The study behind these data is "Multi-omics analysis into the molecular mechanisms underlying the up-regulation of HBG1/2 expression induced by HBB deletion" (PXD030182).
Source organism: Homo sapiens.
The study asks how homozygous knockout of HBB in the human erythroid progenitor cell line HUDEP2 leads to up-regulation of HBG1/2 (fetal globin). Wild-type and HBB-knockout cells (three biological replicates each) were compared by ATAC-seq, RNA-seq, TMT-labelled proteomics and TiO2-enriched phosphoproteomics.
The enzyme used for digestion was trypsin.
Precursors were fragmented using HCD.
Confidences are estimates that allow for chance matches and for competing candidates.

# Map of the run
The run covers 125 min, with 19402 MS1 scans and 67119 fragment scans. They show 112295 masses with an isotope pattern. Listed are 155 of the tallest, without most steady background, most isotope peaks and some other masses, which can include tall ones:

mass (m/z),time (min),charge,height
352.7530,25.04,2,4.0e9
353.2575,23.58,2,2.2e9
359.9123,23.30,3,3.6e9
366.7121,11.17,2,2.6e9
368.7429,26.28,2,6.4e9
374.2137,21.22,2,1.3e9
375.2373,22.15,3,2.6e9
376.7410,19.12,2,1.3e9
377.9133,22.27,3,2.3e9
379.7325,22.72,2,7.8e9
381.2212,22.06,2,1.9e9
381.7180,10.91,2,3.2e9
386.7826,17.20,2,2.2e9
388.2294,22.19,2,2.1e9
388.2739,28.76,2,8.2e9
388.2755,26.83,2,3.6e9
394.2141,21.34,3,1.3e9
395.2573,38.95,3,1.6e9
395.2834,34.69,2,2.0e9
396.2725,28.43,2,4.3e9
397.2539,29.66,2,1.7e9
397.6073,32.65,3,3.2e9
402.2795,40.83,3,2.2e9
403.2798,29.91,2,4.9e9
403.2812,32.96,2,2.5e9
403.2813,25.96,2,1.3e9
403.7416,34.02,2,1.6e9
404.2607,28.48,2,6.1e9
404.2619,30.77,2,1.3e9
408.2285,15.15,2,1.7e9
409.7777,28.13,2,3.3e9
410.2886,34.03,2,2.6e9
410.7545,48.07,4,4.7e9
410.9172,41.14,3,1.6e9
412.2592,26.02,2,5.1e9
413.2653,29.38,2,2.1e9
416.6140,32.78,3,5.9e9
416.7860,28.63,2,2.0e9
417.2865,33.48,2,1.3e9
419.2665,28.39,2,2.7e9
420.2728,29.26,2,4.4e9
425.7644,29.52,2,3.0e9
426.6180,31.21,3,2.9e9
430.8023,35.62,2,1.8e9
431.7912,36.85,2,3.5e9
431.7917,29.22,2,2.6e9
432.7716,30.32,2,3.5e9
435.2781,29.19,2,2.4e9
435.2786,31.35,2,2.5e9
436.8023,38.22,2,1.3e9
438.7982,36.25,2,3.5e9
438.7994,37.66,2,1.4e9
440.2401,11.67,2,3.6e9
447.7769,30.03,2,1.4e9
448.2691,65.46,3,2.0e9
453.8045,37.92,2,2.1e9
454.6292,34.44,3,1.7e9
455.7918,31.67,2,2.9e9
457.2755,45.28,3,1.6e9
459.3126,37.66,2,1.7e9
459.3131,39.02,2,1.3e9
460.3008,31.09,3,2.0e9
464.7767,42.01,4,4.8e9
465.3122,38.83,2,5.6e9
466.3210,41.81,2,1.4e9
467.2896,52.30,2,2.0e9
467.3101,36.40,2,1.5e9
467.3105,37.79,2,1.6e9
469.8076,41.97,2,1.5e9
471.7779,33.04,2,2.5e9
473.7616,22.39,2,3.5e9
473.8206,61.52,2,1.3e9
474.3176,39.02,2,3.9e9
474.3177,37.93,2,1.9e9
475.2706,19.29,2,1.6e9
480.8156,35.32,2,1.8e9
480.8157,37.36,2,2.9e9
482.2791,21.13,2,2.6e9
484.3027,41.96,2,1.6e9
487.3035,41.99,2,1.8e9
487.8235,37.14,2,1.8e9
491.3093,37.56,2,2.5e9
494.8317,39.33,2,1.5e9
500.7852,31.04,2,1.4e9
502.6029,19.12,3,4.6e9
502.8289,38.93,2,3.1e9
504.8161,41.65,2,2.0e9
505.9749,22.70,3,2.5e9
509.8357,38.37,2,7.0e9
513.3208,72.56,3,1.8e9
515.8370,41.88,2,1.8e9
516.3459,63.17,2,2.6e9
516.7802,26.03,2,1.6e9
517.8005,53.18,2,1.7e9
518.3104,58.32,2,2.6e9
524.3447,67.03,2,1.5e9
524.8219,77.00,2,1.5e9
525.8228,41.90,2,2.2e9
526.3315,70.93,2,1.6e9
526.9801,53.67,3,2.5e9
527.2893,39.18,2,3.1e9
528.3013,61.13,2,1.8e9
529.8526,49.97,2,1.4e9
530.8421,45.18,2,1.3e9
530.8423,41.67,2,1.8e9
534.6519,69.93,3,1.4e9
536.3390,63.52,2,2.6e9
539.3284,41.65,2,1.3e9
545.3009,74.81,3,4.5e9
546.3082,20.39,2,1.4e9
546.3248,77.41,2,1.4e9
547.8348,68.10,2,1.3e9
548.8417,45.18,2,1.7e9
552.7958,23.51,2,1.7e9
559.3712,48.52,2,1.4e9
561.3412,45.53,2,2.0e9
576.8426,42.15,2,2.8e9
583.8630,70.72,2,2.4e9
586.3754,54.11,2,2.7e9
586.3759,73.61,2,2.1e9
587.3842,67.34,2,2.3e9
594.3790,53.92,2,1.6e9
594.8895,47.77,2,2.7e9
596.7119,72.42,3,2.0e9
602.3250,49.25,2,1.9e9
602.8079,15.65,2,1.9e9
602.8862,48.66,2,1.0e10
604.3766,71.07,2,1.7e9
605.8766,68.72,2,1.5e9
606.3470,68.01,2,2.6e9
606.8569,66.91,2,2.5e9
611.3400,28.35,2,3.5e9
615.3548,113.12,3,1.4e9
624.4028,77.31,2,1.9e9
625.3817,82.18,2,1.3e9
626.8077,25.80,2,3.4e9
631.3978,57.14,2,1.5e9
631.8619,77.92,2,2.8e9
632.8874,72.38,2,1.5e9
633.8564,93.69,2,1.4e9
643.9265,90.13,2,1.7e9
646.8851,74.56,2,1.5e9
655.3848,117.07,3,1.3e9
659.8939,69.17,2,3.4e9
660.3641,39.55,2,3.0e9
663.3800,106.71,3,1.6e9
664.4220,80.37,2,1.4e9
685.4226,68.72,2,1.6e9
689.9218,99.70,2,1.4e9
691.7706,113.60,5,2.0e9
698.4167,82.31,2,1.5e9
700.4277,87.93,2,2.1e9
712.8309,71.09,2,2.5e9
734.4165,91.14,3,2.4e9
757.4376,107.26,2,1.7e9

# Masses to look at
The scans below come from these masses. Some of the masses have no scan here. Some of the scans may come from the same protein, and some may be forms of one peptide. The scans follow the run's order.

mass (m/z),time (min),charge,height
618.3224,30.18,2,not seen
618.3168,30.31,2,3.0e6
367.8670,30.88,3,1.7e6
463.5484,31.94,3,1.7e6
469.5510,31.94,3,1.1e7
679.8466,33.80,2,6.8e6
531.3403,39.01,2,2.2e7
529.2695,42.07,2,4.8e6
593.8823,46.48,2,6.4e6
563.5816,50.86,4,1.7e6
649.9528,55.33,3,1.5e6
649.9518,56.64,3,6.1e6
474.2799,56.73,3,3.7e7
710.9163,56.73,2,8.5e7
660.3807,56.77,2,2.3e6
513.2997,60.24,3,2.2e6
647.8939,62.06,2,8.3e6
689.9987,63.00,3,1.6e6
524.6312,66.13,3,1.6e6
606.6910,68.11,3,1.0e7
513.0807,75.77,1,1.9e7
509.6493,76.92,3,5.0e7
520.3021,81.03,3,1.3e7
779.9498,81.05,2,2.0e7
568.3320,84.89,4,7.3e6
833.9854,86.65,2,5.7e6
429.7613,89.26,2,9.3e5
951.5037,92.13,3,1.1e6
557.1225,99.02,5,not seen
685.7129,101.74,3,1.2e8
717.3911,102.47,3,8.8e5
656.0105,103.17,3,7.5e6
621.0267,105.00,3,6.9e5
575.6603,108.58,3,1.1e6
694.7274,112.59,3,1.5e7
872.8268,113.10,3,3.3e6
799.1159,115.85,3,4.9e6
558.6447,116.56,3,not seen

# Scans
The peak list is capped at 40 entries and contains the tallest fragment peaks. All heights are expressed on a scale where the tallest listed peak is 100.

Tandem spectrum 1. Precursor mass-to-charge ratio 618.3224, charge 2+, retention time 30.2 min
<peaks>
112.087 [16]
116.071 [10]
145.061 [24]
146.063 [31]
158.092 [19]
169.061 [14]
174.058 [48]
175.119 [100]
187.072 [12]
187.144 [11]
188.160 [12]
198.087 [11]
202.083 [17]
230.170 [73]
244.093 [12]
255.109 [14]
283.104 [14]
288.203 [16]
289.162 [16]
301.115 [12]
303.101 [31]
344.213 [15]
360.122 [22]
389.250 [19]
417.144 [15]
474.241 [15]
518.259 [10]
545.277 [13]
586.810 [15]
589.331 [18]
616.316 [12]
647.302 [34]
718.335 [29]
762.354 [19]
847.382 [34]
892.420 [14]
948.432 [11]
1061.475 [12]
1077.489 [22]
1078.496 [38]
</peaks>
Suggested sequence: [+229.1629]-NC[+71.0371]EAETLR
Confidence in the match: probable
Ion assignments: 112.087 -> R-NH3 immonium; 158.092 -> y1-NH3; 175.119 -> y1; 230.170 -> whole tag; 288.203 -> y2; 344.213 -> b1; 389.250 -> y3; 518.259 -> b2; 589.331 -> y5; 647.302 -> b3; 718.335 -> b4; 847.382 -> b5; 892.420 -> y7; 948.432 -> b6

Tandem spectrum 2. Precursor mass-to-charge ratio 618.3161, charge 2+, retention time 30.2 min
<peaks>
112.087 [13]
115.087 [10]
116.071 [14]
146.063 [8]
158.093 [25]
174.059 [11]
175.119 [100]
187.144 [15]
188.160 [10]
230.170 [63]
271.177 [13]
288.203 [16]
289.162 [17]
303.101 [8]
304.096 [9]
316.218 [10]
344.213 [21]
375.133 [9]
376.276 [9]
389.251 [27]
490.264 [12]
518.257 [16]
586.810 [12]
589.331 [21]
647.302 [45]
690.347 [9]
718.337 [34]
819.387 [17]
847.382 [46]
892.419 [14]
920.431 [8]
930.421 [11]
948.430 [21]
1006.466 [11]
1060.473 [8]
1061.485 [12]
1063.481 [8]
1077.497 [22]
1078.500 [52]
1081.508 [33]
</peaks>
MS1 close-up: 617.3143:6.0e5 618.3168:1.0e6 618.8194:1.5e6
The same precursor as scan 1 and at about the same time. Recurring here: that scan's b4, b5, b6, y1, y2, y3, y5 and y7.
Suggested sequence: [+229.1629]-NC[+71.0371]EAETLR
Confidence in the match: probable
Ion assignments: 112.087 -> R-NH3 immonium; 158.093 -> y1-NH3; 175.119 -> y1; 230.170 -> whole tag; 271.177 -> y2-NH3; 288.203 -> y2; 304.096 -> int. C[+71.0371]E; 316.218 -> a1; 344.213 -> b1; 375.133 -> int. C[+71.0371]EA; 389.251 -> y3; 490.264 -> a2; 518.257 -> b2; 589.331 -> y5; 647.302 -> b3; 690.347 -> a4; 718.337 -> b4; 819.387 -> a5; 847.382 -> b5; 892.419 -> y7; 920.431 -> a6; 930.421 -> b6-H2O; 948.430 -> b6

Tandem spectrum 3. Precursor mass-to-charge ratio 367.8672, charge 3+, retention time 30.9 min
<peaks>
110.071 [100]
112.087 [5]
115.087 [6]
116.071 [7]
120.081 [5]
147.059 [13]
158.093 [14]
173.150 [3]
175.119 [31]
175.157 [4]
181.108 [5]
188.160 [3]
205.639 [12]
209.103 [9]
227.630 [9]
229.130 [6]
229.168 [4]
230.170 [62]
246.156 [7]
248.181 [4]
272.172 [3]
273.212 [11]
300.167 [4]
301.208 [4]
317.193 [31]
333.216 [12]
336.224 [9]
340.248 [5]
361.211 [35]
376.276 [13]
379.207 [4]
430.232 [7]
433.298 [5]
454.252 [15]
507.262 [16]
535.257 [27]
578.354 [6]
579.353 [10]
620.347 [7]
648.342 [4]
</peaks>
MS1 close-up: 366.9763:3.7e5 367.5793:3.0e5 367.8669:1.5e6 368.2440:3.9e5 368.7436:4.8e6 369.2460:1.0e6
Suggested sequence: [+229.1629]-MC[+71.0371]LHAAR
Confidence in the match: probable
Ion assignments: 110.071 -> H immonium; 112.087 -> R-NH3 immonium; 158.093 -> y1-NH3; 175.119 -> y1; 181.108 -> int. HA-CO; 209.103 -> int. HA; 227.630 -> y4^2+; 229.130 -> y2-NH3; 230.170 -> whole tag; 246.156 -> y2; 300.167 -> y3-NH3; 317.193 -> y3; 333.216 -> a1; 361.211 -> b1; 454.252 -> y4; 507.262 -> a2; 535.257 -> b2; 620.347 -> a3; 648.342 -> b3

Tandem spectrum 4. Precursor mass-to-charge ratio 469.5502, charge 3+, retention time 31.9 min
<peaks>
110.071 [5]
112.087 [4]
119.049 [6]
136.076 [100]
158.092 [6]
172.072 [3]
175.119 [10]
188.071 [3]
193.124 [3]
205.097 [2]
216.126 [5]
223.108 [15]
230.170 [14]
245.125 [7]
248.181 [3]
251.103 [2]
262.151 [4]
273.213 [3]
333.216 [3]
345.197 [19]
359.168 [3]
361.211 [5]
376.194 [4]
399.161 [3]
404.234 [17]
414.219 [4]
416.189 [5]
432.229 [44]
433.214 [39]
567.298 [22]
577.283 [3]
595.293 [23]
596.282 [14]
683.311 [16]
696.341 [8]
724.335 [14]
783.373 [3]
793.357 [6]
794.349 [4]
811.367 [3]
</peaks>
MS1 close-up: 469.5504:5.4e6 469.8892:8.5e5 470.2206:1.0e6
Suggested sequence: (tmt)-DSYESYGNSR
Confidence in the match: confident
Ion assignments: 112.087 -> R-NH3 immonium; 136.076 -> Y immonium; 158.092 -> y1-NH3; 172.072 -> int. GN; 175.119 -> y1; 223.108 -> int. SY-CO; 230.170 -> whole tag; 245.125 -> y2-NH3; 251.103 -> int. SY; 262.151 -> y2; 345.197 -> b1; 359.168 -> y3-NH3; 376.194 -> y3; 404.234 -> a2; 414.219 -> b2-H2O; 416.189 -> y4-NH3; 432.229 -> b2; 433.214 -> y4; 567.298 -> a3; 577.283 -> b3-H2O; 595.293 -> b3; 596.282 -> y5; 683.311 -> y6; 696.341 -> a4; 724.335 -> b4; 783.373 -> a5; 793.357 -> b5-H2O; 794.349 -> y7-H2O; 811.367 -> b5

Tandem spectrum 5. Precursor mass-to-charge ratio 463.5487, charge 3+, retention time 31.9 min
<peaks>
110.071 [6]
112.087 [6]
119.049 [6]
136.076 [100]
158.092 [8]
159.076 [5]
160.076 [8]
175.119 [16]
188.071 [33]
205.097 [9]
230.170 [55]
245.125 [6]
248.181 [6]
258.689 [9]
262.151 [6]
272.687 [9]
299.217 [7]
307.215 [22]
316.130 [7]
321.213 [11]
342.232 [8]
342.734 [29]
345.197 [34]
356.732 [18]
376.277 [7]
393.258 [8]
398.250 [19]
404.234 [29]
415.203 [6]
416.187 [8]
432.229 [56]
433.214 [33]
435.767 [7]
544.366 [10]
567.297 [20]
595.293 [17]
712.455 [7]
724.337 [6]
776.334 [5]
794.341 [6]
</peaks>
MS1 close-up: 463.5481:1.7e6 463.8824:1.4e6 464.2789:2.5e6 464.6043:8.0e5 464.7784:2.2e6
Relative to scan 4, this peptide measures about 18.00 Da lighter. Shared peaks include that scan's b1, b2, b3, b4, y1, y2 and y4.
Suggested sequence: (tmt)-DSYES(-h2o)YGNSR
Confidence in the match: probable
Ion assignments: 112.087 -> R-NH3 immonium; 136.076 -> Y immonium; 158.092 -> y1-NH3; 175.119 -> y1; 230.170 -> whole tag; 245.125 -> y2-NH3; 262.151 -> y2; 345.197 -> b1; 404.234 -> a2; 415.203 -> y4-H2O; 416.187 -> y4-NH3; 432.229 -> b2; 433.214 -> y4; 567.297 -> a3; 595.293 -> b3; 724.337 -> b4; 776.334 -> y7-H2O; 794.341 -> y7

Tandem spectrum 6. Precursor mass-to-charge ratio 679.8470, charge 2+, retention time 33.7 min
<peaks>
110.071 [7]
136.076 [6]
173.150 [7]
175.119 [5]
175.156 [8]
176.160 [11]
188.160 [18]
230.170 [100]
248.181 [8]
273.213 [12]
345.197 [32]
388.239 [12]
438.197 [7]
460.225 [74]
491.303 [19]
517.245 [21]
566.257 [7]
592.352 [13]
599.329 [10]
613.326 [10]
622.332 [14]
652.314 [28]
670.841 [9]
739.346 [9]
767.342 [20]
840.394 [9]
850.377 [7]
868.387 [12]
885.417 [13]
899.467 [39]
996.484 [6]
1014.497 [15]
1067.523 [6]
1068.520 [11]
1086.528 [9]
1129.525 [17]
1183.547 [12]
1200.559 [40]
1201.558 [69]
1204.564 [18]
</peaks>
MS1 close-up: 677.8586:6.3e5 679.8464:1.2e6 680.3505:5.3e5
Suggested sequence: (tmt)-DDGYSTK(tmt)D
Confidence in the match: confident
Ion assignments: 136.076 -> Y immonium; 230.170 -> whole tag; 345.197 -> b1; 460.225 -> b2; 491.303 -> y2; 517.245 -> b3; 592.352 -> y3; 613.326 -> b7^2+; 670.841 -> precursor-H2O^2+; 739.346 -> a5; 767.342 -> b5; 840.394 -> a6; 850.377 -> b6-H2O; 868.387 -> b6; 899.467 -> y6; 996.484 -> y7-H2O; 1014.497 -> y7

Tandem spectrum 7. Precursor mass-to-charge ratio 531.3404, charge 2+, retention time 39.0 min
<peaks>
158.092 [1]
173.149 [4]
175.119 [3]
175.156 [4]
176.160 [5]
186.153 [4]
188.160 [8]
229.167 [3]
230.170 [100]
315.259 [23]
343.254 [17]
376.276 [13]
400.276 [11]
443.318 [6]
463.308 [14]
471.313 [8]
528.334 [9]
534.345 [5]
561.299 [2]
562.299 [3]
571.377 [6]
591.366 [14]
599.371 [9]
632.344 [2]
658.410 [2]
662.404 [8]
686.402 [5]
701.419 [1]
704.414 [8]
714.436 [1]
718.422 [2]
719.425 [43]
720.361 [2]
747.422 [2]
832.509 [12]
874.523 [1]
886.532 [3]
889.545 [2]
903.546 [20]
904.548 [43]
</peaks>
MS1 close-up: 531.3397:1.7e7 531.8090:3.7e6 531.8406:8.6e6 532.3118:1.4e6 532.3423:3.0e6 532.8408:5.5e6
Suggested sequence: (tmt)-IGAGASK(tmt)
Confidence in the match: confident
Ion assignments: 230.170 -> whole tag; 315.259 -> a1; 343.254 -> b1; 376.276 -> y1; 400.276 -> b2; 443.318 -> a3; 463.308 -> y2; 471.313 -> b3; 528.334 -> b4; 534.345 -> y3; 571.377 -> a5; 591.366 -> y4; 599.371 -> b5; 658.410 -> a6; 662.404 -> y5; 686.402 -> b6; 701.419 -> y6-H2O; 719.425 -> y6

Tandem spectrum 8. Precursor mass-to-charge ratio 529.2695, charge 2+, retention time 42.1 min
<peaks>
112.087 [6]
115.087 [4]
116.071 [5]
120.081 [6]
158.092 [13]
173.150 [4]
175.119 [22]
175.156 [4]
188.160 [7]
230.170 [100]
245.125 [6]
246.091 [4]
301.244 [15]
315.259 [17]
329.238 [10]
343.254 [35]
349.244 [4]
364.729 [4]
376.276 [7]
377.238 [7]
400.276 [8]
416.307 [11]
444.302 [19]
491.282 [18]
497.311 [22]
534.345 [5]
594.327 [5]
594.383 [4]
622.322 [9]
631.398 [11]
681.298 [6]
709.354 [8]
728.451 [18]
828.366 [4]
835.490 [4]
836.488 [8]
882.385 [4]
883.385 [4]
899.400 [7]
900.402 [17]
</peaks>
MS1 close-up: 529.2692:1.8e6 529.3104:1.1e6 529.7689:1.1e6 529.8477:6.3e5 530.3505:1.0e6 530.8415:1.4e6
Suggested sequence: (tmt)-FNMSSSR
Confidence in the match: confident
Ion assignments: 112.087 -> R-NH3 immonium; 120.081 -> F immonium; 158.092 -> y1-NH3; 175.119 -> y1; 230.170 -> whole tag; 245.125 -> y2-NH3; 349.244 -> a1; 377.238 -> b1; 491.282 -> b2; 594.327 -> a3; 622.322 -> b3; 681.298 -> y6; 709.354 -> b4

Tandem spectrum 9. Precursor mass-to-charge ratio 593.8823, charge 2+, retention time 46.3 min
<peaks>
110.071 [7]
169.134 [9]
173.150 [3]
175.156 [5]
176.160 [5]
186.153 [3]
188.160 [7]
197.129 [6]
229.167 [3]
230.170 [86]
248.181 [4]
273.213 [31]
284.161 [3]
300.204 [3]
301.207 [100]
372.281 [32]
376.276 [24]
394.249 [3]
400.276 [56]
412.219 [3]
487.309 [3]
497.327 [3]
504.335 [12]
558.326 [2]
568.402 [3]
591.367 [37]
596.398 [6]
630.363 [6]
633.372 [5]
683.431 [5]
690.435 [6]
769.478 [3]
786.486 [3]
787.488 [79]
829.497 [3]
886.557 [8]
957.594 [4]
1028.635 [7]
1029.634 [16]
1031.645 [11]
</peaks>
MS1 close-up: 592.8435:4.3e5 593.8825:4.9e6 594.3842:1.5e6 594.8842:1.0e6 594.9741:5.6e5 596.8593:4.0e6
Suggested sequence: (tmt)-AVPVSQK(tmt)
Confidence in the match: confident
Ion assignments: 169.134 -> int. VP-CO; 197.129 -> int. VP; 230.170 -> whole tag; 273.213 -> a1; 284.161 -> int. PVS; 301.207 -> b1; 372.281 -> a2; 376.276 -> y1; 394.249 -> y5^2+; 400.276 -> b2; 412.219 -> int. PVSQ; 487.309 -> y2-NH3; 497.327 -> b3; 504.335 -> y2; 568.402 -> a4; 591.367 -> y3; 596.398 -> b4; 683.431 -> b5; 690.435 -> y4; 769.478 -> y5-H2O; 787.488 -> y5; 886.557 -> y6

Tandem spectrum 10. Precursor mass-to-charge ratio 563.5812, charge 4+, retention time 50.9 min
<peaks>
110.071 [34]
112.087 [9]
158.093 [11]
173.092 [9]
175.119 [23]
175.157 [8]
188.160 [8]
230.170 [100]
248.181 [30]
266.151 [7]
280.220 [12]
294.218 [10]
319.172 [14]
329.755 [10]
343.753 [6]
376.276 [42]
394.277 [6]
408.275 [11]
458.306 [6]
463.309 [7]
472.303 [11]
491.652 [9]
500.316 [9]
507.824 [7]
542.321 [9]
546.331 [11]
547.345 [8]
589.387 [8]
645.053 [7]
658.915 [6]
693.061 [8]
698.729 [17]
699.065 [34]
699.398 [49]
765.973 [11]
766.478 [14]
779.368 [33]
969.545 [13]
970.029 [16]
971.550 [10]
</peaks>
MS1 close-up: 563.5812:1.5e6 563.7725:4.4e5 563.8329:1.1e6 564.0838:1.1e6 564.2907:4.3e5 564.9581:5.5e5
Suggested sequence: (tmt)-K(tmt)VEQATK(tmt)PSFESGR
Confidence in the match: confident
Ion assignments: 112.087 -> R-NH3 immonium; 158.093 -> y1-NH3; 175.119 -> y1; 230.170 -> whole tag; 294.218 -> b1^2+; 319.172 -> y3; 343.753 -> b2^2+; 408.275 -> b3^2+; 472.303 -> b4^2+; 491.652 -> b7^3+; 507.824 -> b5^2+; 645.053 -> b11^3+; 779.368 -> y7

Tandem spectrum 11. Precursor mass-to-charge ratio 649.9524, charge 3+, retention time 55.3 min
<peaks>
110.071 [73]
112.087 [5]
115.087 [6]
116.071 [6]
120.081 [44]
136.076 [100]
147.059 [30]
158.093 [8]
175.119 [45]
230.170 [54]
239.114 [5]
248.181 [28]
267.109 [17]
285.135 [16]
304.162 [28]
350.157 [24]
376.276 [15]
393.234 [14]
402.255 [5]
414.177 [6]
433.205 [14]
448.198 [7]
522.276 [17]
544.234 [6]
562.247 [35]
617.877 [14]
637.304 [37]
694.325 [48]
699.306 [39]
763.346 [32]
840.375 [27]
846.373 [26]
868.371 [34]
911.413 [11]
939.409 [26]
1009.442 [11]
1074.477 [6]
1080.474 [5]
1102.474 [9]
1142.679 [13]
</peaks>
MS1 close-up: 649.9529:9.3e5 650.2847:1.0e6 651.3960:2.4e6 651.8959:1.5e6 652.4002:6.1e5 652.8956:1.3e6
Suggested sequence: [+229.1629]-YEN[+0.9840]GC[+71.0371]AYFHEEER
Confidence in the match: probable
Ion assignments: 110.071 -> H immonium; 112.087 -> R-NH3 immonium; 120.081 -> F immonium; 136.076 -> Y immonium; 158.093 -> y1-NH3; 175.119 -> y1; 230.170 -> whole tag; 239.114 -> int. HE-CO; 267.109 -> int. HE; 285.135 -> int. FH; 304.162 -> y2; 350.157 -> y5^2+; 393.234 -> b1; 414.177 -> int. FHE; 433.205 -> y3; 448.198 -> int. YFH; 522.276 -> b2; 544.234 -> y4-H2O; 562.247 -> y4; 637.304 -> b3; 694.325 -> b4; 699.306 -> y5; 840.375 -> a5; 846.373 -> y6; 868.371 -> b5; 911.413 -> a6; 939.409 -> b6; 1009.442 -> y7; 1074.477 -> a7; 1080.474 -> y8; 1102.474 -> b7

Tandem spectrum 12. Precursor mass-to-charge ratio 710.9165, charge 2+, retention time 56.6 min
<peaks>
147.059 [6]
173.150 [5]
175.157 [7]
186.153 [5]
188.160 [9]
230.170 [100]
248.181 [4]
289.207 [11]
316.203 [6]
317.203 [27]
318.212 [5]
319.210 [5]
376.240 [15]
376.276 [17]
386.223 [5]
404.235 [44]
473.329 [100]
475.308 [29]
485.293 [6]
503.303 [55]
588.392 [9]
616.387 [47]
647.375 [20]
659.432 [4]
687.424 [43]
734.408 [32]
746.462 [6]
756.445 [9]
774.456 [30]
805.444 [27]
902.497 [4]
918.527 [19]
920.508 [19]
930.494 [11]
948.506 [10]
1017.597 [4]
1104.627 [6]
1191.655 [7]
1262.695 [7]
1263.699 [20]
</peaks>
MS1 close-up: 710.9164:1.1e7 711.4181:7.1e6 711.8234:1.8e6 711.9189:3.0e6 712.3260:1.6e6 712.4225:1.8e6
Suggested sequence: [+229.1629]-SSVLASC[+71.0371]PK[+229.1629]
Confidence in the match: probable
Ion assignments: 230.170 -> whole tag; 289.207 -> a1; 317.203 -> b1; 376.240 -> a2; 376.276 -> y1; 386.223 -> b2-H2O; 404.235 -> b2; 473.329 -> y2; 475.308 -> a3; 485.293 -> b3-H2O; 503.303 -> b3; 588.392 -> a4; 616.387 -> b4; 647.375 -> y3; 659.432 -> a5; 687.424 -> b5; 734.408 -> y4; 746.462 -> a6; 756.445 -> b6-H2O; 774.456 -> b6; 805.444 -> y5; 918.527 -> y6; 920.508 -> a7; 930.494 -> b7-H2O; 948.506 -> b7; 1017.597 -> y7; 1104.627 -> y8

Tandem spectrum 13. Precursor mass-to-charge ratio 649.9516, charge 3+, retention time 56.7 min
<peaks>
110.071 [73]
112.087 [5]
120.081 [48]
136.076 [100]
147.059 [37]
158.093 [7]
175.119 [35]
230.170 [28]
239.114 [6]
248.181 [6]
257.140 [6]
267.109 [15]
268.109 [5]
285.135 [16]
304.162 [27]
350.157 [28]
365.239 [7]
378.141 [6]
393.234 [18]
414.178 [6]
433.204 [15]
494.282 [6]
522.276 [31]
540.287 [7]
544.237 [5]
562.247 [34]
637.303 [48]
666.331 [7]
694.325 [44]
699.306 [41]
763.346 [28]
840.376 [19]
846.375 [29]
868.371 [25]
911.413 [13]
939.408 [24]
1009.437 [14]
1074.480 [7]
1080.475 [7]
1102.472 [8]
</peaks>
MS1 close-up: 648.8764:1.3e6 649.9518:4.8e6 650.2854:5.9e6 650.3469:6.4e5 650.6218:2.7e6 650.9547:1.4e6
Same precursor as scan 11. The peaks in common include scan 11's y2, y3, y4, y5, y5^2+, y6, y7 and y8.
Suggested sequence: [+229.1629]-YEN[+0.9840]GC[+71.0371]AYFHEEER
Confidence in the match: probable
Ion assignments: 110.071 -> H immonium; 112.087 -> R-NH3 immonium; 120.081 -> F immonium; 136.076 -> Y immonium; 158.093 -> y1-NH3; 175.119 -> y1; 230.170 -> whole tag; 239.114 -> int. HE-CO; 257.140 -> int. FH-CO; 267.109 -> int. HE; 285.135 -> int. FH; 304.162 -> y2; 350.157 -> y5^2+; 365.239 -> a1; 393.234 -> b1; 414.178 -> int. FHE; 433.204 -> y3; 494.282 -> a2; 522.276 -> b2; 544.237 -> y4-H2O; 562.247 -> y4; 637.303 -> b3; 666.331 -> a4; 694.325 -> b4; 699.306 -> y5; 840.376 -> a5; 846.375 -> y6; 868.371 -> b5; 911.413 -> a6; 939.408 -> b6; 1009.437 -> y7; 1074.480 -> a7; 1080.475 -> y8; 1102.472 -> b7

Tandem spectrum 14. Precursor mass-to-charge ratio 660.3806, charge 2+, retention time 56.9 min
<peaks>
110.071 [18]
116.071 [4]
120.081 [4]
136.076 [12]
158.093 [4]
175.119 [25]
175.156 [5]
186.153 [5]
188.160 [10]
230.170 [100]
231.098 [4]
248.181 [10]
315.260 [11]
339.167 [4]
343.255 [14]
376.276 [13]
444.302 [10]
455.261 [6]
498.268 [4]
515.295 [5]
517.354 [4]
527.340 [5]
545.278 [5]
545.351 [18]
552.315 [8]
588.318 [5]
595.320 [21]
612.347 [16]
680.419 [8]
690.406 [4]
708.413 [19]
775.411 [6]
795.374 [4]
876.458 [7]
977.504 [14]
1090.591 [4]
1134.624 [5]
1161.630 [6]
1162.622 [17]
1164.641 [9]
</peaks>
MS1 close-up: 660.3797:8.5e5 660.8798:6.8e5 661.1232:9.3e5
Suggested sequence: (tmt)-ITTYPPGSVR
Confidence in the match: confident
Ion assignments: 136.076 -> Y immonium; 158.093 -> y1-NH3; 175.119 -> y1; 230.170 -> whole tag; 315.260 -> a1; 339.167 -> int. PPGS; 343.255 -> b1; 444.302 -> b2; 498.268 -> y5-NH3; 515.295 -> y5; 517.354 -> a3; 527.340 -> b3-H2O; 545.351 -> b3; 595.320 -> y6-NH3; 612.347 -> y6; 680.419 -> a4; 690.406 -> b4-H2O; 708.413 -> b4; 775.411 -> y7; 876.458 -> y8; 977.504 -> y9

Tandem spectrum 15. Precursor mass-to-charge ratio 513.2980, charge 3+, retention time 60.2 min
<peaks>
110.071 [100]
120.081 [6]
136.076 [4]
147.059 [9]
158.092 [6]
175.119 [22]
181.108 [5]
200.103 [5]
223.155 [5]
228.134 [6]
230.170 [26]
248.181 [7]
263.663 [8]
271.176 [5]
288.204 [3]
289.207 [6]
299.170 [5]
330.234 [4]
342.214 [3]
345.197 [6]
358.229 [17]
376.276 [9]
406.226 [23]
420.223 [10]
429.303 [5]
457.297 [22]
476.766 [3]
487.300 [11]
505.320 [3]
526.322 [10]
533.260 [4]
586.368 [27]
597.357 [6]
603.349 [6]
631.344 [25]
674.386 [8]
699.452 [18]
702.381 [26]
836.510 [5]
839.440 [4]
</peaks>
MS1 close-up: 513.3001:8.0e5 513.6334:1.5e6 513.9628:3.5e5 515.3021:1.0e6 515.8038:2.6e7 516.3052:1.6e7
Suggested sequence: [+229.1629]-QVC[+71.0371]AHIVQAIR
Confidence in the match: probable
Ion assignments: 110.071 -> H immonium; 158.092 -> y1-NH3; 175.119 -> y1; 200.103 -> int. QA; 228.134 -> int. VQ; 230.170 -> whole tag; 271.176 -> y2-NH3; 288.204 -> y2; 299.170 -> int. VQA; 330.234 -> a1; 342.214 -> y3-NH3; 358.229 -> b1; 420.223 -> b5^2+; 429.303 -> a2; 457.297 -> b2; 476.766 -> b6^2+; 487.300 -> y4; 586.368 -> y5; 603.349 -> a3; 631.344 -> b3; 674.386 -> a4; 699.452 -> y6; 702.381 -> b4; 836.510 -> y7; 839.440 -> b5

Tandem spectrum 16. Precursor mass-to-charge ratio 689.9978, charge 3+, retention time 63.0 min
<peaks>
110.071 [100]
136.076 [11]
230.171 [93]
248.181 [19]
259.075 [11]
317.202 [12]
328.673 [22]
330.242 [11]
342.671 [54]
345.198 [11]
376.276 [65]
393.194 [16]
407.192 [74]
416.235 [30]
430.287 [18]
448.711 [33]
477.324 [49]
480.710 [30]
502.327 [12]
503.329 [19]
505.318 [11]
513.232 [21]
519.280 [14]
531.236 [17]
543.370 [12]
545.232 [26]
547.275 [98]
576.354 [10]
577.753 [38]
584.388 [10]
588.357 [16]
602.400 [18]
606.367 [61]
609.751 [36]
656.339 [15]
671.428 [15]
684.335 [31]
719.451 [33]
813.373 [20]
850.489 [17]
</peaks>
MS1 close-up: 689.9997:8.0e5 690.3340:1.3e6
Suggested sequence: (tmt)-DAMHEM(ox)EEMIETK(tmt)
Confidence in the match: confident
Ion assignments: 110.071 -> H immonium; 230.171 -> whole tag; 317.202 -> a1; 342.671 -> b4^2+; 345.198 -> b1; 376.276 -> y1; 407.192 -> b5^2+; 416.235 -> b2; 477.324 -> y2; 480.710 -> b6^2+; 519.280 -> a3; 545.232 -> b7^2+; 547.275 -> b3; 588.357 -> y3-H2O; 606.367 -> y3; 609.751 -> b8^2+; 656.339 -> a4; 684.335 -> b4; 719.451 -> y4; 813.373 -> b5; 850.489 -> y5

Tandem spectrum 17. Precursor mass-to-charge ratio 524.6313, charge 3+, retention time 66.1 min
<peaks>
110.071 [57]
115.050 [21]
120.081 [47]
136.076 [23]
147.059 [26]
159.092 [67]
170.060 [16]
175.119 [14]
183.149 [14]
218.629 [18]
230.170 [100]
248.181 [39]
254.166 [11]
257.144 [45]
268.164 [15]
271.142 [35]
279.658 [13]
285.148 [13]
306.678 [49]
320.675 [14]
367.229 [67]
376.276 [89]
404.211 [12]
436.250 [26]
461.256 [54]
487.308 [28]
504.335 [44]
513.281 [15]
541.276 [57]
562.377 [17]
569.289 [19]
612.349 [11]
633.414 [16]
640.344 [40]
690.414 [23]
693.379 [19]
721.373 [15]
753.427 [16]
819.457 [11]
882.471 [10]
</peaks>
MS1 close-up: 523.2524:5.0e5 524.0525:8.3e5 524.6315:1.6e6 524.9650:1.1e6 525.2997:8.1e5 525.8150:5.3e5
Suggested sequence: [+229.1629]-HC[+71.0371]VLEWQK[+229.1629]
Confidence in the match: probable
Ion assignments: 110.071 -> H immonium; 159.092 -> W immonium; 230.170 -> whole tag; 271.142 -> b2^2+; 320.675 -> b3^2+; 367.229 -> b1; 376.276 -> y1; 487.308 -> y2-NH3; 504.335 -> y2; 513.281 -> a2; 541.276 -> b2; 612.349 -> a3; 640.344 -> b3; 690.414 -> y3; 753.427 -> b4; 819.457 -> y4; 882.471 -> b5

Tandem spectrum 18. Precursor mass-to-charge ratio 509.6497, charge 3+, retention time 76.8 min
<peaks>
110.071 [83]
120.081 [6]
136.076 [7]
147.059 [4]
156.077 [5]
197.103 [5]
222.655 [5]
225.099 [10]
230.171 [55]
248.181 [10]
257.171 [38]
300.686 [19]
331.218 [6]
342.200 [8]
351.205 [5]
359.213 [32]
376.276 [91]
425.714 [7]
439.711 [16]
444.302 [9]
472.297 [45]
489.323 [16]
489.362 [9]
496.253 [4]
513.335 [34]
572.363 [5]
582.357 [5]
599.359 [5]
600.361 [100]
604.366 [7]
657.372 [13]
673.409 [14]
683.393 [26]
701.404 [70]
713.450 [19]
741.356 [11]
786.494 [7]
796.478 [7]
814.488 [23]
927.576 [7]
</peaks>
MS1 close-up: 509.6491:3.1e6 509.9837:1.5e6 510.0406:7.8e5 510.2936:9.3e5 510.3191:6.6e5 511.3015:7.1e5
Suggested sequence: (tmt)-EIQTLLSHK(tmt)
Confidence in the match: confident
Ion assignments: 110.071 -> H immonium; 197.103 -> int. SH-CO; 225.099 -> int. SH; 230.171 -> whole tag; 257.171 -> y2^2+; 300.686 -> y3^2+; 331.218 -> a1; 359.213 -> b1; 376.276 -> y1; 444.302 -> a2; 472.297 -> b2; 513.335 -> y2; 572.363 -> a3; 582.357 -> y3-H2O; 600.361 -> b3; 673.409 -> a4; 683.393 -> b4-H2O; 701.404 -> b4; 713.450 -> y4; 786.494 -> a5; 796.478 -> b5-H2O; 814.488 -> b5; 927.576 -> b6

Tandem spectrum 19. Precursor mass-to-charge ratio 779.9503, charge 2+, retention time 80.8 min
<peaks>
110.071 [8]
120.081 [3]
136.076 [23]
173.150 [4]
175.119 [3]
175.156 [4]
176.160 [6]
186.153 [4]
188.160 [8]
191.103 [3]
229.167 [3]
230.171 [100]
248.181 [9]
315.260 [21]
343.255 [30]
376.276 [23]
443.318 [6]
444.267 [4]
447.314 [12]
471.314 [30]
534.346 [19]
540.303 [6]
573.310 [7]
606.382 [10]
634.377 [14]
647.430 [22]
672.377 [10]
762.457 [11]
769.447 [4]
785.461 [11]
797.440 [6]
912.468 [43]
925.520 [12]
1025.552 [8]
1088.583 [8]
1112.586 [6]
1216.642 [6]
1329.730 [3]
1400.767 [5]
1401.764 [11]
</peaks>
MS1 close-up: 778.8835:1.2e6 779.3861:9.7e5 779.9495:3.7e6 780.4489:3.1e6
Suggested sequence: (tmt)-VTSM(ox)TFLTGK(tmt)
Confidence in the match: probable
Ion assignments: 120.081 -> F immonium; 230.171 -> whole tag; 376.276 -> y1; 534.346 -> y3; 647.430 -> y4; 912.468 -> b6; 1025.552 -> b7; 1112.586 -> y8-NH3

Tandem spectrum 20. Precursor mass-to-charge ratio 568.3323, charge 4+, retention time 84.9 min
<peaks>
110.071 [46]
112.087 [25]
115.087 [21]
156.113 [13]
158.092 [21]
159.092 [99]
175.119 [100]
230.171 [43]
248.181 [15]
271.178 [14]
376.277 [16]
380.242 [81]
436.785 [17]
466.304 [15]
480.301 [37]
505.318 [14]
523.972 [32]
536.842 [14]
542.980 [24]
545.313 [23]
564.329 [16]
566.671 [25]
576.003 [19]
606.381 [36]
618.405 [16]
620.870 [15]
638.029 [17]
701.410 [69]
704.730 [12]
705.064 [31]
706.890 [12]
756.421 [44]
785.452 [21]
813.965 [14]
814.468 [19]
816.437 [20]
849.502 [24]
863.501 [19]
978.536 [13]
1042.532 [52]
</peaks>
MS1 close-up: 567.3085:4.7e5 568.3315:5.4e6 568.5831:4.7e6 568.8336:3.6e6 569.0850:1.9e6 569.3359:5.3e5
Suggested sequence: (tmt)-K(tmt)GDLSLRPEDGVWALR
Confidence in the match: confident
Ion assignments: 112.087 -> R-NH3 immonium; 158.092 -> y1-NH3; 159.092 -> W immonium; 175.119 -> y1; 230.171 -> whole tag; 271.178 -> y2-NH3; 380.242 -> b3^2+; 436.785 -> b4^2+; 480.301 -> b5^2+; 523.972 -> b10^3+; 536.842 -> b6^2+; 542.980 -> b11^3+; 576.003 -> b12^3+; 606.381 -> b7-NH3^2+; 638.029 -> b13^3+; 701.410 -> y6; 756.421 -> y13^2+; 785.452 -> b10^2+; 813.965 -> b11^2+; 814.468 -> b11^2+ isotope; 816.437 -> y7; 863.501 -> b12^2+; 1042.532 -> y9

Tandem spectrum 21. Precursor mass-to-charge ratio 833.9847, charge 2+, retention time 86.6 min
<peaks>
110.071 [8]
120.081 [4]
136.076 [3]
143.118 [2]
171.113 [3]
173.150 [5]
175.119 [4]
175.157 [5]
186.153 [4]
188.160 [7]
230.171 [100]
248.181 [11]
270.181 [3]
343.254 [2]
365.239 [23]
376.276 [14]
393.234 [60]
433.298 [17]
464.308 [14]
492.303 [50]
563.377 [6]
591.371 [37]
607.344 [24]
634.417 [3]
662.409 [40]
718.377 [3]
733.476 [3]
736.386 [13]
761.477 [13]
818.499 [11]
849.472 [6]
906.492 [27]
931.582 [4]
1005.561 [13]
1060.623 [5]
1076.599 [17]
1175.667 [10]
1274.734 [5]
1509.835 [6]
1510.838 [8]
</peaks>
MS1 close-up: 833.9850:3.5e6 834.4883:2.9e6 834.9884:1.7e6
Suggested sequence: [+229.1629]-YVVAVGLEC[+71.0371]GK[+229.1629]
Confidence in the match: probable
Ion assignments: 136.076 -> Y immonium; 143.118 -> int. VA-CO; 171.113 -> int. VA; 230.171 -> whole tag; 270.181 -> int. VVA; 365.239 -> a1; 376.276 -> y1; 393.234 -> b1; 433.298 -> y2; 464.308 -> a2; 492.303 -> b2; 563.377 -> a3; 591.371 -> b3; 607.344 -> y3; 634.417 -> a4; 662.409 -> b4; 718.377 -> y4-H2O; 733.476 -> a5; 736.386 -> y4; 761.477 -> b5; 818.499 -> b6; 849.472 -> y5; 906.492 -> y6; 931.582 -> b7; 1005.561 -> y7; 1060.623 -> b8; 1076.599 -> y8; 1175.667 -> y9; 1274.734 -> y10

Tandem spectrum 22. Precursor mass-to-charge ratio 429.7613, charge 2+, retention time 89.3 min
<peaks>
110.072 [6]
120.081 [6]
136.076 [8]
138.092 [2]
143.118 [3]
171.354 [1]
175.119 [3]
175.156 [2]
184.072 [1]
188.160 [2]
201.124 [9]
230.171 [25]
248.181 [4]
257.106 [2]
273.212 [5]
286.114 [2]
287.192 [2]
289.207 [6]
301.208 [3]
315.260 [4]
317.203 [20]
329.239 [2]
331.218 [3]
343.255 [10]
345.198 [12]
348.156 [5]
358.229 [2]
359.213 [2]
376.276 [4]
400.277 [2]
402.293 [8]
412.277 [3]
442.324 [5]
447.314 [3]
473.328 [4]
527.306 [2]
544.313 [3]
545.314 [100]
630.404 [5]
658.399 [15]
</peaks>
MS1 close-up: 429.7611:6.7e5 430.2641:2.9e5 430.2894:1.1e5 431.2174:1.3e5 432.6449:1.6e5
Suggested sequence: unidentified

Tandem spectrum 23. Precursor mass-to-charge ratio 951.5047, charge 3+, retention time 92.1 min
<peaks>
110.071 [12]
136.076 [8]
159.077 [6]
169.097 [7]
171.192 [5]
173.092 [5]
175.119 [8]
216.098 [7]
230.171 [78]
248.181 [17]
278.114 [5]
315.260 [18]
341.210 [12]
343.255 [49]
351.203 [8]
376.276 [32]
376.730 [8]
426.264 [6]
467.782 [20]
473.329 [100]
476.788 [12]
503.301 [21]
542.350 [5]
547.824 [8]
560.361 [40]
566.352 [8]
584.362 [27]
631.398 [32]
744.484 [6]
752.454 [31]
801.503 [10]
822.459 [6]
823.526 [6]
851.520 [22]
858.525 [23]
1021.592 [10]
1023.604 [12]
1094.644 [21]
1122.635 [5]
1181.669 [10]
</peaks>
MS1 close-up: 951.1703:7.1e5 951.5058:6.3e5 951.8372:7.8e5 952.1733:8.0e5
Suggested sequence: (tmt)-IPGSPAVTAASSNTDMTYGGLASPK(tmt) picked at isotope +1
Confidence in the match: confident
Ion assignments: 136.076 -> Y immonium; 159.077 -> int. AS; 169.097 -> int. PA; 173.092 -> int. TA; 216.098 -> int. NT; 230.171 -> whole tag; 278.114 -> int. YGG; 315.260 -> a1; 343.255 -> b1; 376.276 -> y1; 473.329 -> y2; 542.350 -> y3-H2O; 560.361 -> y3; 566.352 -> b4-H2O; 584.362 -> b4; 631.398 -> y4; 744.484 -> y5; 752.454 -> b6; 801.503 -> y6; 823.526 -> a7; 851.520 -> b7; 858.525 -> y7; 1021.592 -> y8; 1023.604 -> b9; 1094.644 -> b10; 1122.635 -> y9; 1181.669 -> b11

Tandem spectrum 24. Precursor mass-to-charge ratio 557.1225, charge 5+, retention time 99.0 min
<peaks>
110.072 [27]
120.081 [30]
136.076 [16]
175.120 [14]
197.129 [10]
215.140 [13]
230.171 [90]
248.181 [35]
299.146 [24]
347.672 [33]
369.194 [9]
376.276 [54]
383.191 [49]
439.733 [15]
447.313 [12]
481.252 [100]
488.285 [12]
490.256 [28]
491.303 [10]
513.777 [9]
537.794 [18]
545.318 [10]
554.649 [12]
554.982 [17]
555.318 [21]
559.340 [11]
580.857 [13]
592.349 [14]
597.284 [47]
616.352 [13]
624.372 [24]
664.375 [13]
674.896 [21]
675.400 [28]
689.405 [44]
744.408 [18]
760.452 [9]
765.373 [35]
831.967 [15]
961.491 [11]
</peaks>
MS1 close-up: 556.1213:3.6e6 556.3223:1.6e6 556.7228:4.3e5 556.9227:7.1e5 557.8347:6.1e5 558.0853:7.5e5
Suggested sequence: (tmt)-HDDPALTLVAGLTSNK(tmt)PTDK(tmt) picked at isotope +1
Confidence in the match: confident
Ion assignments: 110.072 -> H immonium; 197.129 -> int. LT-H2O; 215.140 -> int. LT; 230.171 -> whole tag; 299.146 -> b3^2+; 347.672 -> b4^2+; 376.276 -> y1; 383.191 -> b5^2+; 439.733 -> b6^2+; 481.252 -> b7-H2O^2+; 490.256 -> b7^2+; 491.303 -> y2; 537.794 -> b8-H2O^2+; 559.340 -> int. SNK(tmt); 580.857 -> y6^2+; 592.349 -> y3; 597.284 -> b3; 624.372 -> y7^2+; 674.896 -> y8^2+; 675.400 -> y8^2+ isotope; 689.405 -> y4; 765.373 -> b5; 961.491 -> b7-H2O

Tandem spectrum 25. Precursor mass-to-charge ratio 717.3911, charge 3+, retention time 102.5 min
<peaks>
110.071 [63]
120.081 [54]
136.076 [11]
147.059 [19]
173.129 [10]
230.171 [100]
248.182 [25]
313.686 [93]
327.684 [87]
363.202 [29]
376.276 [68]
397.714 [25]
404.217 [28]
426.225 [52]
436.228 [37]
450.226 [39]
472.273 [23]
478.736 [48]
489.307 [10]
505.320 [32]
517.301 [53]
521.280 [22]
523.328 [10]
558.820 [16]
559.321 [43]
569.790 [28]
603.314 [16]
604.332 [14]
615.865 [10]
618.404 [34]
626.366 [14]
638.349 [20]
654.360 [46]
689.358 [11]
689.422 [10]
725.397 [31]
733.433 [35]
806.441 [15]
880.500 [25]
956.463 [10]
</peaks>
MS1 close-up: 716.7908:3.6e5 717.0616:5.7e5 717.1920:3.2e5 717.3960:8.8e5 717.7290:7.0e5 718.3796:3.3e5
Suggested sequence: [+229.1629]-C[+71.0371]LHAC[+71.0371]GISLFDLEK[+229.1629] picked at isotope +1
Confidence in the match: probable
Ion assignments: 110.071 -> H immonium; 120.081 -> F immonium; 230.171 -> whole tag; 327.684 -> b3^2+; 363.202 -> b4^2+; 376.276 -> y1; 404.217 -> b1; 450.226 -> b5^2+; 478.736 -> b6^2+; 489.307 -> a2; 505.320 -> y2; 517.301 -> b2; 569.790 -> b8-H2O^2+; 618.404 -> y3; 626.366 -> a3; 654.360 -> b3; 725.397 -> b4; 733.433 -> y4; 880.500 -> y5; 956.463 -> b6

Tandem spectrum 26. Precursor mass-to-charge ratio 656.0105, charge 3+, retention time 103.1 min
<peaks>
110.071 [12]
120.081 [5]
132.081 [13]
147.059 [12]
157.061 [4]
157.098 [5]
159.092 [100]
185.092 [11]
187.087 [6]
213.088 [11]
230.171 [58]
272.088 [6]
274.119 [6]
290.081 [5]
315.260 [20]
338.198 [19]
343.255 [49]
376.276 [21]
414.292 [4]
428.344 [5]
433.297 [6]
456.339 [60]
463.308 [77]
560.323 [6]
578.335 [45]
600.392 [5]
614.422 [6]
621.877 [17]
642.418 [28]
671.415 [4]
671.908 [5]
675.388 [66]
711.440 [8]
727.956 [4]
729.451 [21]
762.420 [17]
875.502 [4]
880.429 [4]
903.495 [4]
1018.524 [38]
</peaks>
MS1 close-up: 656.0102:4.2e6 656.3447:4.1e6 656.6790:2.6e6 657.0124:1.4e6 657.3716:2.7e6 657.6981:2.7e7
Suggested sequence: [+229.1629]-IIWSC[+71.0371]DWSPDSK[+229.1629]
Confidence in the match: probable
Ion assignments: 157.098 -> int. SP-CO; 159.092 -> W immonium; 185.092 -> int. SP; 213.088 -> int. PD; 230.171 -> whole tag; 274.119 -> int. WS; 290.081 -> int. C[+71.0371]D; 315.260 -> a1; 338.198 -> y4^2+; 343.255 -> b1; 376.276 -> y1; 428.344 -> a2; 456.339 -> b2; 463.308 -> y2; 560.323 -> y3-H2O; 578.335 -> y3; 614.422 -> a3; 642.418 -> b3; 675.388 -> y4; 711.440 -> b4-H2O; 729.451 -> b4; 762.420 -> y5; 875.502 -> a5; 903.495 -> b5; 1018.524 -> b6

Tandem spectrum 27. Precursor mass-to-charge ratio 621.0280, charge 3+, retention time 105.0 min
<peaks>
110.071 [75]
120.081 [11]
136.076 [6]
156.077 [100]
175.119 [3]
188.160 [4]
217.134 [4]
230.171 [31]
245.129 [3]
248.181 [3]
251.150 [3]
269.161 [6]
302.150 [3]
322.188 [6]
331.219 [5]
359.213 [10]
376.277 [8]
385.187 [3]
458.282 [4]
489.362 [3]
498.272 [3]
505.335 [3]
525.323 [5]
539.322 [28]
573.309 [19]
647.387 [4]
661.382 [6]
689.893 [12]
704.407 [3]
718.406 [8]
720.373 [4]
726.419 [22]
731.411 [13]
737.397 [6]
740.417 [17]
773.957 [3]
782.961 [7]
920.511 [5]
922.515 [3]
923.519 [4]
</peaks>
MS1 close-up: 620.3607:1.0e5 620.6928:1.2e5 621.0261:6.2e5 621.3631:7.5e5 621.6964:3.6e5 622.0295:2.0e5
Suggested sequence: (tmt)-EVDFK(tmt)PFGTLLH
Confidence in the match: confident
Ion assignments: 110.071 -> H immonium; 120.081 -> F immonium; 156.077 -> y1; 217.134 -> int. PF-CO; 230.171 -> whole tag; 245.129 -> int. PF; 251.150 -> y2-H2O; 269.161 -> y2; 302.150 -> int. PFG; 331.219 -> a1; 359.213 -> b1; 458.282 -> b2; 505.335 -> int. FK(tmt); 539.322 -> b5^2+; 573.309 -> b3; 661.382 -> b7^2+; 689.893 -> b8^2+; 720.373 -> b4; 731.411 -> b9-H2O^2+; 740.417 -> b9^2+

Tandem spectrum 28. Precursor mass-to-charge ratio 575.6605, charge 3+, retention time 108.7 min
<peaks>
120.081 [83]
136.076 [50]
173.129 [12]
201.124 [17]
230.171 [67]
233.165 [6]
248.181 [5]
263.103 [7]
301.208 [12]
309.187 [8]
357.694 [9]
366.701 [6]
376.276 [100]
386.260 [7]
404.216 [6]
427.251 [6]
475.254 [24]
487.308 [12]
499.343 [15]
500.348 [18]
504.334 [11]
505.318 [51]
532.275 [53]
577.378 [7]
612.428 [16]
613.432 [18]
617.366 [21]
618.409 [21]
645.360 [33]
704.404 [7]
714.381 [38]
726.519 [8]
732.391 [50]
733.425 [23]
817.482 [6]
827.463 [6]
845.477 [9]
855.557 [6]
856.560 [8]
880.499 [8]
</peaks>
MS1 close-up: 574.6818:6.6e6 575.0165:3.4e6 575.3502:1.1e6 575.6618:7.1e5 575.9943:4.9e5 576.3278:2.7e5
Suggested sequence: [+229.1629]-AC[+71.0371]GISLFDLEK[+229.1629]
Confidence in the match: probable
Ion assignments: 120.081 -> F immonium; 173.129 -> int. IS-CO; 201.124 -> int. IS; 230.171 -> whole tag; 263.103 -> int. FD; 301.208 -> b1; 376.276 -> y1; 475.254 -> b2; 487.308 -> y2-H2O; 505.318 -> y2; 532.275 -> b3; 617.366 -> a4; 618.409 -> y3; 645.360 -> b4; 714.381 -> b5-H2O; 732.391 -> b5; 733.425 -> y4; 817.482 -> a6; 827.463 -> b6-H2O; 845.477 -> b6; 880.499 -> y5

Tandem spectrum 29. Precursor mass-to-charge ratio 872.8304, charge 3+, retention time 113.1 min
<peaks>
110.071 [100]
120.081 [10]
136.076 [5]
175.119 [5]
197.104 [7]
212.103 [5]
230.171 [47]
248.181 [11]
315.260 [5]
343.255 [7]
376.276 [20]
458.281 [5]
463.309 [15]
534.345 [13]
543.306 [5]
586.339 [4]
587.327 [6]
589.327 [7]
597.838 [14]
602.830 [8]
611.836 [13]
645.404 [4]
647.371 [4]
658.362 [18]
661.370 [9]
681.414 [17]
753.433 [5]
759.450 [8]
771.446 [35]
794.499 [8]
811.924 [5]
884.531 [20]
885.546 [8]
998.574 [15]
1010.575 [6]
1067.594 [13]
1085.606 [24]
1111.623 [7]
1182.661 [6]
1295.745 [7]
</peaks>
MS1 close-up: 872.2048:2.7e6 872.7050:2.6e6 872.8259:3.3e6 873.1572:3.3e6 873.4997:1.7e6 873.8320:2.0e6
Suggested sequence: (tmt)-IDEALINSHVLATSEIFASK(tmt)
Confidence in the match: confident
Ion assignments: 110.071 -> H immonium; 120.081 -> F immonium; 230.171 -> whole tag; 315.260 -> a1; 343.255 -> b1; 376.276 -> y1; 458.281 -> b2; 463.309 -> y2; 534.345 -> y3; 587.327 -> b3; 602.830 -> b9-H2O^2+; 611.836 -> b9^2+; 658.362 -> b4; 661.370 -> b10^2+; 681.414 -> y4; 753.433 -> b12^2+; 771.446 -> b5; 794.499 -> y5; 884.531 -> b6; 998.574 -> b7; 1010.575 -> y7; 1067.594 -> b8-H2O; 1085.606 -> b8; 1111.623 -> y8; 1182.661 -> y9; 1295.745 -> y10

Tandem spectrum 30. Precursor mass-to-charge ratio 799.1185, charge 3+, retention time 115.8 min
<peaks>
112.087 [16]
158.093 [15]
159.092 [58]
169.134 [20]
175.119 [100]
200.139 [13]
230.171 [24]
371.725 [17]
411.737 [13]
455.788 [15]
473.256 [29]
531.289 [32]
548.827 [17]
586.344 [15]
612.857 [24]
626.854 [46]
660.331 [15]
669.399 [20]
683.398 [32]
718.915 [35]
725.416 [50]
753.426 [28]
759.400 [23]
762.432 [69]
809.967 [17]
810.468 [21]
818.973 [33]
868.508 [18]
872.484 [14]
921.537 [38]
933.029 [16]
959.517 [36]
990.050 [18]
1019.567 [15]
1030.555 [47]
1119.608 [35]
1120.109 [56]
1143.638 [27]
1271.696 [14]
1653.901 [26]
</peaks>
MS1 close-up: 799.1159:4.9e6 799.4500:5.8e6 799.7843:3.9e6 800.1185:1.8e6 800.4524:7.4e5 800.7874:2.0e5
Suggested sequence: (tmt)-ENIRPVWQLASLVENIER
Confidence in the match: confident
Ion assignments: 112.087 -> R-NH3 immonium; 158.093 -> y1-NH3; 159.092 -> W immonium; 175.119 -> y1; 230.171 -> whole tag; 371.725 -> b4^2+; 411.737 -> b5-NH3^2+; 473.256 -> b2; 531.289 -> y4; 586.344 -> b3; 626.854 -> b8^2+; 660.331 -> y5; 683.398 -> b9^2+; 718.915 -> b10^2+; 725.416 -> b4-NH3; 753.426 -> b11-H2O^2+; 759.400 -> y6; 762.432 -> b11^2+; 809.967 -> b12-H2O^2+; 810.468 -> b12-NH3^2+; 818.973 -> b12^2+; 868.508 -> b13^2+; 872.484 -> y7; 921.537 -> b6-NH3; 933.029 -> b14^2+; 959.517 -> y8; 990.050 -> b15^2+; 1030.555 -> y9; 1143.638 -> y10; 1271.696 -> y11; 1653.901 -> y14

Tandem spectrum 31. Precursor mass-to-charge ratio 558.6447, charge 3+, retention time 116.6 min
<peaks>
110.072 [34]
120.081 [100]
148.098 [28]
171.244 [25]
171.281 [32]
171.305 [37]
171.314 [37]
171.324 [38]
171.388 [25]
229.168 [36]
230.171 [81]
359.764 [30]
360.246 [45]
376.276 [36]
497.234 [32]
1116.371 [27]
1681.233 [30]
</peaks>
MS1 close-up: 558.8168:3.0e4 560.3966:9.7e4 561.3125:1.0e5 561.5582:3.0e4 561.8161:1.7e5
Suggested sequence: none found

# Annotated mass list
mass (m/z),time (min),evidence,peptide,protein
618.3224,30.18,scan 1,[+229.1629]-NC[+71.0371]EAETLR,MYCBP2
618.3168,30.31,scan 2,[+229.1629]-NC[+71.0371]EAETLR,MYCBP2
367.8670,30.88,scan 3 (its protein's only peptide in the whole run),[+229.1629]-MC[+71.0371]LHAAR,EMC9 (rests on one peptide)
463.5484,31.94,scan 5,(tmt)-DSYES(-h2o)YGNSR,RBMX (or a close relative)
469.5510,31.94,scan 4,(tmt)-DSYESYGNSR,RBMX (or a close relative)
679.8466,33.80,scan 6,(tmt)-DDGYSTK(tmt)D,RBMX (or a close relative)
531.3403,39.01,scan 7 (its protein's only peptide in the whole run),(tmt)-IGAGASK(tmt),ARHGAP17 (rests on one peptide)
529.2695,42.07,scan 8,(tmt)-FNMSSSR,RBMX (or a close relative)
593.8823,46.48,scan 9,(tmt)-AVPVSQK(tmt),MYCBP2
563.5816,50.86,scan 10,(tmt)-K(tmt)VEQATK(tmt)PSFESGR,RBMX
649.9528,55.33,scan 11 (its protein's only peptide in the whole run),[+229.1629]-YEN[+0.9840]GC[+71.0371]AYFHEEER,PDXDC1 (or a close relative) (rests on one peptide)
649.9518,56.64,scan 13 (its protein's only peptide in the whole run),[+229.1629]-YEN[+0.9840]GC[+71.0371]AYFHEEER,PDXDC1 (or a close relative) (rests on one peptide)
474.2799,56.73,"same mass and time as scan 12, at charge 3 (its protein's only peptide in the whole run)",[+229.1629]-SSVLASC[+71.0371]PK[+229.1629],TFAM (rests on one peptide)
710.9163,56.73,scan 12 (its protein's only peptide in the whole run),[+229.1629]-SSVLASC[+71.0371]PK[+229.1629],TFAM (rests on one peptide)
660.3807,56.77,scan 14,(tmt)-ITTYPPGSVR,MYCBP2
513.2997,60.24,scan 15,[+229.1629]-QVC[+71.0371]AHIVQAIR,MYCBP2
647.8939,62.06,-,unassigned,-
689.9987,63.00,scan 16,(tmt)-DAMHEM(ox)EEMIETK(tmt),NOP14
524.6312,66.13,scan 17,[+229.1629]-HC[+71.0371]VLEWQK[+229.1629],MYCBP2
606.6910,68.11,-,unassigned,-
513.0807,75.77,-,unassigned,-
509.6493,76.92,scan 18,(tmt)-EIQTLLSHK(tmt),NOP14
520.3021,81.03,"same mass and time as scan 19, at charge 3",(tmt)-VTSM(ox)TFLTGK(tmt),MYCBP2
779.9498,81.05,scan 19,(tmt)-VTSM(ox)TFLTGK(tmt),MYCBP2
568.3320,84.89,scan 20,(tmt)-K(tmt)GDLSLRPEDGVWALR,TRIM26
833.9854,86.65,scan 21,[+229.1629]-YVVAVGLEC[+71.0371]GK[+229.1629],ELP2
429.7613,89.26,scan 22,unassigned,-
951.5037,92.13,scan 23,(tmt)-IPGSPAVTAASSNTDMTYGGLASPK(tmt) picked at isotope +1,MYCBP2
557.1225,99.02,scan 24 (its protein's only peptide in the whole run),(tmt)-HDDPALTLVAGLTSNK(tmt)PTDK(tmt) picked at isotope +1,PDXDC1 (rests on one peptide)
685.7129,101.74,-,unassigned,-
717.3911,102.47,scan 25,[+229.1629]-C[+71.0371]LHAC[+71.0371]GISLFDLEK[+229.1629] picked at isotope +1,MYCBP2
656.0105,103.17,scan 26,[+229.1629]-IIWSC[+71.0371]DWSPDSK[+229.1629],ELP2
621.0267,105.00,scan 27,(tmt)-EVDFK(tmt)PFGTLLH,HAT1
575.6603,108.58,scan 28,[+229.1629]-AC[+71.0371]GISLFDLEK[+229.1629],MYCBP2
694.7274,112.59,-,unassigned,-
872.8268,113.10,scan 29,(tmt)-IDEALINSHVLATSEIFASK(tmt),MYCBP2
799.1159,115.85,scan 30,(tmt)-ENIRPVWQLASLVENIER,TRIM26
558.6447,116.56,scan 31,unassigned,-

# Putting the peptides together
- Scans 1, 2, 9, 14, 15, 17, 19, 23, 25, 28 and 29: 10 peptides of E3 ubiquitin-protein ligase MYCBP2 (MYCBP2, O75592). These scans cover residues 156-163, 505-518, 926-935, 1065-1084, 2310-2316, 2331-2355, 3809-3818, 3893-3900 and 3968-3978 of its 4678 residues.
- Scans 4, 5, 6, 8 and 10: 4 peptides of RNA-binding motif protein, X chromosome (RBMX, P38159). These scans cover residues 80-93, 138-144, 211-218 and 283-292 of its 391 residues. 3 of the peptides could also come from a close relative.
- Scans 11, 13 and 24: 2 peptides of Pyridoxal-dependent decarboxylase domain-containing protein 1 (PDXDC1, Q6P996). These scans cover residues 131-143 and 316-335 of its 788 residues. 1 of the peptides could also come from a close relative.
- Scans 16 and 18: 2 peptides of Nucleolar protein 14 (NOP14, P78316). These scans cover residues 227-235 and 523-535 of its 857 residues.
- Scans 20 and 30: 2 peptides of Tripartite motif-containing protein 26 (TRIM26, Q12899). These scans cover residues 63-80 and 449-464 of its 539 residues.
- Scans 21 and 26: 2 peptides of Elongator complex protein 2 (ELP2, Q6IA86). These scans cover residues 671-682 and 738-748 of its 826 residues.